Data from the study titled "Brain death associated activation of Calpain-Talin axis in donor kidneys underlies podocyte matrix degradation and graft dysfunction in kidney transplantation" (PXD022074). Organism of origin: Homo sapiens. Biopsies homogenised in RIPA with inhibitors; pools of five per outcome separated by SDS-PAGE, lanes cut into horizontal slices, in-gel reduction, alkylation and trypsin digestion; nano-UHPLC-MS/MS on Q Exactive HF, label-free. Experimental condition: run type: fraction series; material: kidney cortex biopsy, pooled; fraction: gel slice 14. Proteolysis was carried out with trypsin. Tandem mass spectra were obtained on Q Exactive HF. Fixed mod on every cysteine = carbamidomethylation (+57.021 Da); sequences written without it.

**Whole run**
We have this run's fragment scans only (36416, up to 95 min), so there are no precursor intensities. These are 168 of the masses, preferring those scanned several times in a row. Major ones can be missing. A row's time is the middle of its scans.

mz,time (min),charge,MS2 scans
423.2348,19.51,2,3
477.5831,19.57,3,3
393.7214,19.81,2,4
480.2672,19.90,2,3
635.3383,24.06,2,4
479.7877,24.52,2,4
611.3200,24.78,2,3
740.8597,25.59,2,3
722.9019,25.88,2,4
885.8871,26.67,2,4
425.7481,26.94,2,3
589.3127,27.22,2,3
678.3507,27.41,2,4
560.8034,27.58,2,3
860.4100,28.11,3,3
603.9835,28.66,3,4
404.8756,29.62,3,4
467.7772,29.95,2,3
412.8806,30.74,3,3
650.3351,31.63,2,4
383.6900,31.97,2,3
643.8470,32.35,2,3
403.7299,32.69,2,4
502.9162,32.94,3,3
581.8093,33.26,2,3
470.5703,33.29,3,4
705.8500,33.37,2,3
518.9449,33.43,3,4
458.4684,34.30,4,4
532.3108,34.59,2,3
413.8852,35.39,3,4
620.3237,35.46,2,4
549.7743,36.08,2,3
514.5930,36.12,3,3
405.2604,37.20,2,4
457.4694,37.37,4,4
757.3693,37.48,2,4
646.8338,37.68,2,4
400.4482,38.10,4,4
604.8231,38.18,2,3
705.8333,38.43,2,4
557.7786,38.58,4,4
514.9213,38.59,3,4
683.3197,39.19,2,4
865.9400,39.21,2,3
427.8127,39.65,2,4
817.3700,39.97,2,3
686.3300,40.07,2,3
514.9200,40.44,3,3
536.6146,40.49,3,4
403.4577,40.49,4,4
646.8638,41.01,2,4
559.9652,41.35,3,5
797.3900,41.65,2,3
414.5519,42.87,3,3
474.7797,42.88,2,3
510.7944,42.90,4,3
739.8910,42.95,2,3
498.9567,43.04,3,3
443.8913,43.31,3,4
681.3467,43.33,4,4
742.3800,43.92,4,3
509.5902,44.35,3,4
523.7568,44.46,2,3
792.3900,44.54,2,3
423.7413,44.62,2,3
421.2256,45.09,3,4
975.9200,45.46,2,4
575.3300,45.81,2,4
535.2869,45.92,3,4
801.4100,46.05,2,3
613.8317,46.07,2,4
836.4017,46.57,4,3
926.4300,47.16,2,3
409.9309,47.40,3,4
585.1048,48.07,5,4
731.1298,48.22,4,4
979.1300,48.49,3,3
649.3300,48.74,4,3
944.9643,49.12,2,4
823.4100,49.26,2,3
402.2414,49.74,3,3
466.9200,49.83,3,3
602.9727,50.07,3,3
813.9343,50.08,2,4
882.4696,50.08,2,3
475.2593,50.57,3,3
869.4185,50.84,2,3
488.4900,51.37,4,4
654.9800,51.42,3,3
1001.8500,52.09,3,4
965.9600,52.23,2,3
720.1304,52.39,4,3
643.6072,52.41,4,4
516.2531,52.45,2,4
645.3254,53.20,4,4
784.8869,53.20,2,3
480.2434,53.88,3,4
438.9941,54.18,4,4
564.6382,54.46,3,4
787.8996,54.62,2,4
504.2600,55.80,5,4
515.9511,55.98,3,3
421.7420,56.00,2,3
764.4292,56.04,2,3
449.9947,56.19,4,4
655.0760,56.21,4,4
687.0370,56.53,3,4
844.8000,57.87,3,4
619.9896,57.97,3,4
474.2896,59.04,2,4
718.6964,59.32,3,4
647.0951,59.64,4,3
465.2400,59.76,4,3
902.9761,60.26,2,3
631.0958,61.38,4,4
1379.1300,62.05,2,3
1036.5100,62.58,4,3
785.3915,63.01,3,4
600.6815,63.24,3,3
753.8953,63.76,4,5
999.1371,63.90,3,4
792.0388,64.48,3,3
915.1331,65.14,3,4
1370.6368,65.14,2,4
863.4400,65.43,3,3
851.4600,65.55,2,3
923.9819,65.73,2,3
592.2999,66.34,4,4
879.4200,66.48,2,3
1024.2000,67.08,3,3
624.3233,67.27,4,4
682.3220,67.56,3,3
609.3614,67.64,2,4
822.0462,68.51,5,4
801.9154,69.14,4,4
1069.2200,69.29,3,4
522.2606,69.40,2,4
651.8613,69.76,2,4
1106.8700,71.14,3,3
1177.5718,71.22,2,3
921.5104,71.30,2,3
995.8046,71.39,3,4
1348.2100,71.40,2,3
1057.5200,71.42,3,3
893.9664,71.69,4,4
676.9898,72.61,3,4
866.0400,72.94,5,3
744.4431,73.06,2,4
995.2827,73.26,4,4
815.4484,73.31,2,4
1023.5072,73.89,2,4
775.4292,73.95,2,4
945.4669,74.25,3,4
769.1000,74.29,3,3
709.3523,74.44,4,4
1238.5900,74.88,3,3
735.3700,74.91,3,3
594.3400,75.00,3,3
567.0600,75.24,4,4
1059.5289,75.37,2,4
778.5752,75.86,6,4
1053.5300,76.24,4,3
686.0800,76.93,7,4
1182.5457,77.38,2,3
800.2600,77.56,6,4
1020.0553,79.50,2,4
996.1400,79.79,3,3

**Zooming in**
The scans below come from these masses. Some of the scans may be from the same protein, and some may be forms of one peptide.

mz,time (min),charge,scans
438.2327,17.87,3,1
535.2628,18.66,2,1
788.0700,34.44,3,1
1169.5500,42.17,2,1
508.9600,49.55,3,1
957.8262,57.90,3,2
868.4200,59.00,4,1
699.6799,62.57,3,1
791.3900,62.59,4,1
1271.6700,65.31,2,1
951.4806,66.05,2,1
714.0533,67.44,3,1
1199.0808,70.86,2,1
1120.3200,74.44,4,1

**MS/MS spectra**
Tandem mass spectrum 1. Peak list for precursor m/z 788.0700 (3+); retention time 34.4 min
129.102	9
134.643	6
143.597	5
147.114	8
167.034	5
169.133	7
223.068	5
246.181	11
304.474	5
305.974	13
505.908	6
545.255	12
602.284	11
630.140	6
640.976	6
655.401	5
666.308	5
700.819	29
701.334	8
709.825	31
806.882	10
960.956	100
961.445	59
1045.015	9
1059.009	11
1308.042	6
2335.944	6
Ions assigned:
960.956 → b18²⁺
709.825 → b13²⁺
700.819 → b13-H2O²⁺
545.255 → b10²⁺
1059.009 → b20²⁺
602.284 → b6
246.181 → y2
806.882 → b15²⁺
129.102 → y1-H2O
147.114 → y1
666.308 → b12²⁺
Potential peptides:
1. AGTRTDSREDEISPPPPNPVVK (highly likely, 90%)
From: cAMP-dependent protein kinase type I-alpha regulatory subunit (PRKAR1A, P10644)

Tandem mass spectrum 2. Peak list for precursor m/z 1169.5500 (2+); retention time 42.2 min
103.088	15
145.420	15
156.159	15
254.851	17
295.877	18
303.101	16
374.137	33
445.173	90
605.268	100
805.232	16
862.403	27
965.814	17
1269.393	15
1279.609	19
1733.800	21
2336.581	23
Ions assigned:
605.268 → y6
445.173 → b4
374.137 → b3
862.403 → y18²⁺
1733.800 → b18
1279.609 → b13
303.101 → b2
Potential peptides:
1. [+42.0106]-MEAAVAPGRDAPAPAASQPSGCGK (highly likely, 90%)
From: Selenocysteine lyase (SCLY, Q96I15)

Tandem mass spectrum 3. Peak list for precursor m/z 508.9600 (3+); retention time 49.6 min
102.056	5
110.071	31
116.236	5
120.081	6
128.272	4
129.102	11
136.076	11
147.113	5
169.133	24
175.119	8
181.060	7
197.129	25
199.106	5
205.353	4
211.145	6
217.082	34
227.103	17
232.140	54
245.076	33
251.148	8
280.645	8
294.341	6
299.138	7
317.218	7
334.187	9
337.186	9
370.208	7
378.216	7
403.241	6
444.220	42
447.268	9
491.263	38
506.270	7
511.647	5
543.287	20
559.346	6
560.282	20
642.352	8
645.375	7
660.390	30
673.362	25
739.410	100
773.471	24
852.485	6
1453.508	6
Ions assigned:
739.410 → y7
232.140 → y2
444.220 → y4
110.071 → immonium H
673.362 → b6
197.129 → int. PV
169.133 → int. PV-CO
560.282 → int. PEPVH
543.287 → y5
227.103 → int. PE
447.268 → int. PVHL
337.186 → b6²⁺
334.187 → int. PVH
175.119 → y1
642.352 → y6
251.148 → int. HL
645.375 → a6
370.208 → y7²⁺
211.145 → b2
852.485 → y8
102.056 → immonium E
199.106 → int. PE-CO
Potential peptides:
1. IPEPVHLPVVPDGR (highly likely, 90%)
From: ABI gene family member 3 (ABI3, Q9P2A4)

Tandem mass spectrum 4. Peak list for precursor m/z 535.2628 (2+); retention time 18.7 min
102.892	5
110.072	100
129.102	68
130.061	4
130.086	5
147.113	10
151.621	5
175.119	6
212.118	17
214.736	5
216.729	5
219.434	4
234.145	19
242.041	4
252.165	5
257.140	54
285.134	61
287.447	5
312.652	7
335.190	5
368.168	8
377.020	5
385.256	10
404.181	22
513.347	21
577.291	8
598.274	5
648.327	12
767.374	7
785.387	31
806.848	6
Ions assigned:
110.072 → immonium H
129.102 → y1-H2O
285.134 → b2
257.140 → a2
785.387 → y7
404.181 → b3-H2O
234.145 → y2
648.327 → y6
147.113 → y1
577.291 → y5
368.168 → b6²⁺
767.374 → y7-H2O
335.190 → y3
130.086 → y1-NH3
Potential peptides:
1. HFHANQTSK (almost certain, 99%)
From: Selenocysteine lyase (SCLY, Q96I15)

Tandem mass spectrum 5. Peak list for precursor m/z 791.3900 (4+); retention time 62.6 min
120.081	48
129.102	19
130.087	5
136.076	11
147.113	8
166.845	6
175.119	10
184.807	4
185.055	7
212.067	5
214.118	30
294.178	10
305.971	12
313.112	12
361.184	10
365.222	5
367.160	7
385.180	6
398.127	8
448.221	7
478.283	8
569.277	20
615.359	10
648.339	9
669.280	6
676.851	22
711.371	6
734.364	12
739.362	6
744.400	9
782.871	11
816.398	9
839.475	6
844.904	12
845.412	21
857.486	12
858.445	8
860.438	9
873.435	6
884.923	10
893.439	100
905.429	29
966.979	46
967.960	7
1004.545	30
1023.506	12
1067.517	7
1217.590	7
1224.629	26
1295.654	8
Ions assigned:
893.439 → y14²⁺
120.081 → immonium F
966.979 → y15²⁺
214.118 → b2
905.429 → y23³⁺
845.412 → y13²⁺+i
569.277 → y4
844.904 → y13²⁺
1023.506 → y16²⁺
136.076 → immonium Y
884.923 → y14-NH3²⁺
361.184 → b3
175.119 → y1
816.398 → y12²⁺
367.160 → int. PPGD
448.221 → b4
Potential peptides:
1. VNFSPPGDTNSLFPGTWYLERVDEQHR via the M+1 peak (highly likely, 85%)
2. VNFSPPGDTN[+0.9840]SLFPGTWYLERVDEQHR (less likely, 5%)
From: Hydroxymethylglutaryl-CoA synthase, mitochondrial (HMGCS2, P54868)

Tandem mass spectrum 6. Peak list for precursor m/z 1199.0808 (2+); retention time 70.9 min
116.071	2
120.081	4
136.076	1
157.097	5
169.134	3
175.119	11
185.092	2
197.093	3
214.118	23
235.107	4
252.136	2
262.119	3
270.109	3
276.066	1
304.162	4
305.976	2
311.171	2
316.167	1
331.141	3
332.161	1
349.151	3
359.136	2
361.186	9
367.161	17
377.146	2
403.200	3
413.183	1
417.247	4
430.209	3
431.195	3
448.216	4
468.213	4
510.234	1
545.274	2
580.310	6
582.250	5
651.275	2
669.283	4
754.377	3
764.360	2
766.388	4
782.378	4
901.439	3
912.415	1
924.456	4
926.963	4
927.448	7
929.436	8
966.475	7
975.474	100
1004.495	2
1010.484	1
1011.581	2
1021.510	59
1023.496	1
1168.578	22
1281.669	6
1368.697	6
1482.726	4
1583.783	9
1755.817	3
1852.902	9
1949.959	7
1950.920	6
Ions assigned:
975.474 → y17²⁺
1021.510 → y8
214.118 → b2
1168.578 → y9
367.161 → int. PPGD
175.119 → y1
1852.902 → y16
361.186 → b3
1583.783 → y13
1949.959 → y17
966.475 → y17-H2O²⁺
1281.669 → y10
580.310 → y4
1368.697 → y11
582.250 → int. PPGDTN
157.097 → int. SP-CO
448.216 → b4
417.247 → y3
120.081 → immonium F
766.388 → y5
304.162 → y2
235.107 → int. FS
1482.726 → y12
924.456 → y7
197.093 → b2-NH3
331.141 → int. NFS-H2O
262.119 → int. NF
270.109 → int. PGD
430.209 → b4-H2O
1755.817 → y15
403.200 → int. FPGT
349.151 → int. NFS
431.195 → b4-NH3
1004.495 → y8-NH3
185.092 → int. SP
252.136 → int. PPG
545.274 → b5
332.161 → int. FSP
1010.484 → y18-NH3²⁺
136.076 → immonium Y
Potential peptides:
1. VNFSPPGDTNSLFPGTWYLER (almost certain, 99%)
From: Hydroxymethylglutaryl-CoA synthase, mitochondrial (HMGCS2, P54868)

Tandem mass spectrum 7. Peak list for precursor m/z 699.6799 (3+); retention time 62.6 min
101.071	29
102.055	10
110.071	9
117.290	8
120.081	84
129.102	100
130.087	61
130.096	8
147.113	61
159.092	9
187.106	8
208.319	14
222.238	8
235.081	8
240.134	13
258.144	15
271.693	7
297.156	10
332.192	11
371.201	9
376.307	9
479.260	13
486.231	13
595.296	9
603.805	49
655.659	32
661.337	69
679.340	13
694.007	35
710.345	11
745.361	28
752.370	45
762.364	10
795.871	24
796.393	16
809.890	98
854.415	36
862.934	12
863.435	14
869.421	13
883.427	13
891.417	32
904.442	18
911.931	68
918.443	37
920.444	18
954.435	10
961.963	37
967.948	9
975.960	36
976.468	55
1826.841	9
Ions assigned:
129.102 → y1-H2O
809.890 → b13²⁺
120.081 → immonium F
661.337 → y6-H2O
911.931 → b15²⁺
130.087 → y1-NH3
147.113 → y1
976.468 → b16²⁺+i
603.805 → y10²⁺
975.960 → b16²⁺
694.007 → parent-NH3³⁺
891.417 → b7
101.071 → immonium Q
745.361 → b12²⁺
904.442 → y8-NH3
258.144 → y2-NH3
479.260 → y4
679.340 → y6
883.427 → b14²⁺
486.231 → b4
240.134 → y4²⁺
332.192 → y3
102.055 → immonium E
595.296 → y10-NH3²⁺
371.201 → b3
187.106 → a2
Potential peptides:
1. DVRDYLEERLEAEFGQK (almost certain, 99%)
From: Selenocysteine lyase (SCLY, Q96I15)

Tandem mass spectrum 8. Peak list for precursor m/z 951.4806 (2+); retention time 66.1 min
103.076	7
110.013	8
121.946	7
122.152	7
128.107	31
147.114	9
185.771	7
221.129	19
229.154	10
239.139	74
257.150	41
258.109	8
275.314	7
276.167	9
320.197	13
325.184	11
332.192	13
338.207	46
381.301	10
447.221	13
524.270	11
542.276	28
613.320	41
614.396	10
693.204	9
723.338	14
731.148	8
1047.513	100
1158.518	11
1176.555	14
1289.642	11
Ions assigned:
1047.513 → y9
239.139 → b2-H2O
338.207 → b3-H2O
257.150 → b2
613.320 → b6
128.107 → a1
723.338 → y6
1176.555 → y10
447.221 → y4
332.192 → y3
1289.642 → y11
524.270 → b5-H2O
229.154 → a2
147.114 → y1
258.109 → int. ADA
Potential peptides:
1. [+42.0106]-LTVADALEPVQFEDGQK (highly likely, 90%)
From: cAMP-dependent protein kinase type I-alpha regulatory subunit (PRKAR1A, P10644)

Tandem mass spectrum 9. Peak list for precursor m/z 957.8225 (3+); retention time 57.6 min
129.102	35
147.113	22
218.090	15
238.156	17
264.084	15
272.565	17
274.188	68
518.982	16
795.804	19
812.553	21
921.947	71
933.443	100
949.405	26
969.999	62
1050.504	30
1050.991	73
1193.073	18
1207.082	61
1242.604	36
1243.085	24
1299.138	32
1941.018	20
Ions assigned:
933.443 → b9
921.947 → b17²⁺
969.999 → y17²⁺
1207.082 → b22²⁺
1242.604 → b23²⁺
129.102 → y1-H2O
1299.138 → b24²⁺
1050.504 → b19²⁺
147.113 → y1
Potential peptides:
1. LAYGAGREDVRPEEIADQELAEALQK (highly likely, 90%)
From: Protein DDI1 homolog 2 (DDI2, Q5TDH0)

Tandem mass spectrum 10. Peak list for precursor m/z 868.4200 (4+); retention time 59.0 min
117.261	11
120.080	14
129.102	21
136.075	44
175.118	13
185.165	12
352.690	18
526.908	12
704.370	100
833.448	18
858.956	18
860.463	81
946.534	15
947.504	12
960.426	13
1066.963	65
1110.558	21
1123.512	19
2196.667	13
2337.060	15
Ions assigned:
704.370 → y6
860.463 → y8
1066.963 → b21²⁺
136.075 → immonium Y
1110.558 → y10
1123.512 → b22²⁺
352.690 → y6²⁺
858.956 → y16²⁺
120.080 → immonium F
175.118 → y1
185.165 → a2
Potential peptides:
1. VLM[+15.9949]ASVGAACHSDHGDQPSPVLLSYGVPFDVAR via the M+2 peak (about even, 60%)
From: Selenocysteine lyase (SCLY, Q96I15), if the peptide is right

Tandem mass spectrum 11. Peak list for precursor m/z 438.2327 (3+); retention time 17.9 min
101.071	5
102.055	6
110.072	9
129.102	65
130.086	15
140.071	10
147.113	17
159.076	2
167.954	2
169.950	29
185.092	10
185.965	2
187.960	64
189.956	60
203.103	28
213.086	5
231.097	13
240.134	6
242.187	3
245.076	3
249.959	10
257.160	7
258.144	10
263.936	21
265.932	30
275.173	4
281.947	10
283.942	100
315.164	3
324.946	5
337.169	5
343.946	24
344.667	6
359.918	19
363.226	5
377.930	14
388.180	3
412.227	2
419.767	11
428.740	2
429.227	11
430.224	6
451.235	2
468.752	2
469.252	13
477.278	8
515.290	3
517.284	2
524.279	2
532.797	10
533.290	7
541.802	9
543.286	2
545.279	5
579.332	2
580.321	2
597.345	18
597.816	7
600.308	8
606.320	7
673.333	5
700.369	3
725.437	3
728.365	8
Ions assigned:
129.102 → y1-H2O
203.103 → a2
597.345 → y5
147.113 → y1
130.086 → y1-NH3
469.252 → y4
231.097 → b2
419.767 → y7²⁺
532.797 → y9-H2O²⁺
258.144 → y2-NH3
110.072 → immonium H
541.802 → y9²⁺
477.278 → y8²⁺
533.290 → y9-NH3²⁺
597.816 → y10-NH3²⁺
257.160 → y2-H2O
606.320 → y10²⁺
102.055 → immonium E
363.226 → y6²⁺
101.071 → immonium Q
213.086 → b2-H2O
275.173 → y2
725.437 → y6
580.321 → y5-NH3
451.235 → b8²⁺
412.227 → y3
Potential peptides:
1. TEEDLKKGHQK (almost certain, 99%)
From: Tumor susceptibility gene 101 protein (TSG101, Q99816)

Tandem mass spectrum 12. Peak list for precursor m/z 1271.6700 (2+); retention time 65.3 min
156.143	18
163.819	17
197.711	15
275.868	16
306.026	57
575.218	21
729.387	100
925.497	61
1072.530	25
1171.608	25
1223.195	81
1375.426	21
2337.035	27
Ions assigned:
729.387 → y6
925.497 → y8
1072.530 → y9
1171.608 → y10
Potential peptides:
1. LVTIMLANNETGIVM[+15.9949]PVPEISQR via the M+1 peak (less likely, 20%)
2. LVTIMLANN[+0.9840]ETGIVM[+15.9949]PVPEISQR (less likely, 20%)
3. LVTIMLAN[+0.9840]NETGIVM[+15.9949]PVPEISQR (less likely, 15%)
From: Selenocysteine lyase (SCLY, Q96I15), if the peptide is right

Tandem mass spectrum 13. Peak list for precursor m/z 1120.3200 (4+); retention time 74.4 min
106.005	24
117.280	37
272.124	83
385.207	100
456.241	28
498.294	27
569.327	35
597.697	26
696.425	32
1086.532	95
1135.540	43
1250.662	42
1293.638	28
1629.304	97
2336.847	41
Ions assigned:
385.207 → b4
1629.304 → y29²⁺
1086.532 → y29³⁺
272.124 → b3
1250.662 → y12
569.327 → b6
498.294 → b5
Potential peptides:
1. DVGILALEVYFPAQYVDQTDLEKYNNVEAGKYTVGLGQTR via the M+1 peak (about even, 55%)
From: Hydroxymethylglutaryl-CoA synthase, mitochondrial (HMGCS2, P54868), if the peptide is right

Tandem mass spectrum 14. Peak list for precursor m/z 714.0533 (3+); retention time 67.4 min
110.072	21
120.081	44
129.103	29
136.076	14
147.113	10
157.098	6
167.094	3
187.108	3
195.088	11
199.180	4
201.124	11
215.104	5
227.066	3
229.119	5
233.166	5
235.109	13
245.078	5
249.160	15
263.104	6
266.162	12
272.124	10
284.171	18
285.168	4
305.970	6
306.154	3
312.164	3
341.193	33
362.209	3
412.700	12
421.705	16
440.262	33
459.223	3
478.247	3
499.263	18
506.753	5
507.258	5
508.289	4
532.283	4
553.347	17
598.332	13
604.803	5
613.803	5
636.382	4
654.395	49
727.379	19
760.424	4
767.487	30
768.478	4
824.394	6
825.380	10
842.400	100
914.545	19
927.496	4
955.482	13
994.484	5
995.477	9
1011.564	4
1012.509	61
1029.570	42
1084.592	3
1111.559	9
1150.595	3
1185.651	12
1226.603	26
Ions assigned:
842.400 → b7
1012.509 → b9
654.395 → y6
120.081 → immonium F
1029.570 → y9
440.262 → y4
341.193 → y3
767.487 → y7
129.103 → y1-H2O
1226.603 → b11
110.072 → immonium H
727.379 → b6
914.545 → y8
499.263 → b4
284.171 → y2
553.347 → y5
421.705 → b7²⁺
235.109 → int. DF-CO
955.482 → b8
598.332 → b5
412.700 → b7-H2O²⁺
1185.651 → y11
266.162 → y2-H2O
201.124 → int. VE-CO
195.088 → int. GH
825.380 → b7-NH3
272.124 → int. GVD
147.113 → y1
995.477 → b9-NH3
824.394 → b7-H2O
157.098 → int. GV
263.104 → int. DF
229.119 → int. VE
613.803 → b11²⁺
507.258 → b9²⁺+i
506.753 → b9²⁺
245.078 → int. ED
604.803 → b11-H2O²⁺
215.104 → int. VD
1011.564 → y9-H2O
285.168 → b2
927.496 → a8
636.382 → y6-H2O
478.247 → b8²⁺
227.066 → int. ED-H2O
187.108 → int. VD-CO
362.209 → int. FLT
167.094 → int. GH-CO
Potential peptides:
1. QRVDVEDLGVDFLTIVGHK (almost certain, 99%)
From: Selenocysteine lyase (SCLY, Q96I15)

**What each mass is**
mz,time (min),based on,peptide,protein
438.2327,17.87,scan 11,TEEDLKKGHQK,TSG101
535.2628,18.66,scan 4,HFHANQTSK,SCLY
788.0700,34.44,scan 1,AGTRTDSREDEISPPPPNPVVK,PRKAR1A
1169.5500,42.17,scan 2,[+42.0106]-MEAAVAPGRDAPAPAASQPSGCGK,SCLY
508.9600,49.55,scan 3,IPEPVHLPVVPDGR,ABI3
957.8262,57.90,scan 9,LAYGAGREDVRPEEIADQELAEALQK,DDI2
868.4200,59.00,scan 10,VLM[+15.9949]ASVGAACHSDHGDQPSPVLLSYGVPFDVAR via the M+2 peak (uncertain),"SCLY, if the peptide is right"
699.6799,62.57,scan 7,DVRDYLEERLEAEFGQK,SCLY
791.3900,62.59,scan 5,VNFSPPGDTNSLFPGTWYLERVDEQHR via the M+1 peak,HMGCS2
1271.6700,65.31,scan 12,LVTIMLANNETGIVM[+15.9949]PVPEISQR via the M+1 peak (only a guess),"SCLY, if the peptide is right"
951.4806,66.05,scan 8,[+42.0106]-LTVADALEPVQFEDGQK,PRKAR1A
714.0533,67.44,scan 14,QRVDVEDLGVDFLTIVGHK,SCLY
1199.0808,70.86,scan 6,VNFSPPGDTNSLFPGTWYLER,HMGCS2
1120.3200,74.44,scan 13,DVGILALEVYFPAQYVDQTDLEKYNNVEAGKYTVGLGQTR via the M+1 peak (uncertain),"HMGCS2, if the peptide is right"

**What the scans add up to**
- Scans 1 and 8: 2 peptides of cAMP-dependent protein kinase type I-alpha regulatory subunit (PRKAR1A, P10644). These scans cover residues 71-92 and 265-281 of its 381 residues.
- Scans 2, 4, 7 and 14: 4 peptides of Selenocysteine lyase (SCLY, Q96I15). These scans cover residues 1-24, 113-121, 241-259 and 325-341 of its 445 residues. Scans 10 and 12 may belong here too.
- Scans 5 and 6: 2 peptides of Hydroxymethylglutaryl-CoA synthase, mitochondrial (HMGCS2, P54868). These scans cover residues 474-500 of its 508 residues. Scan 13 may belong here too.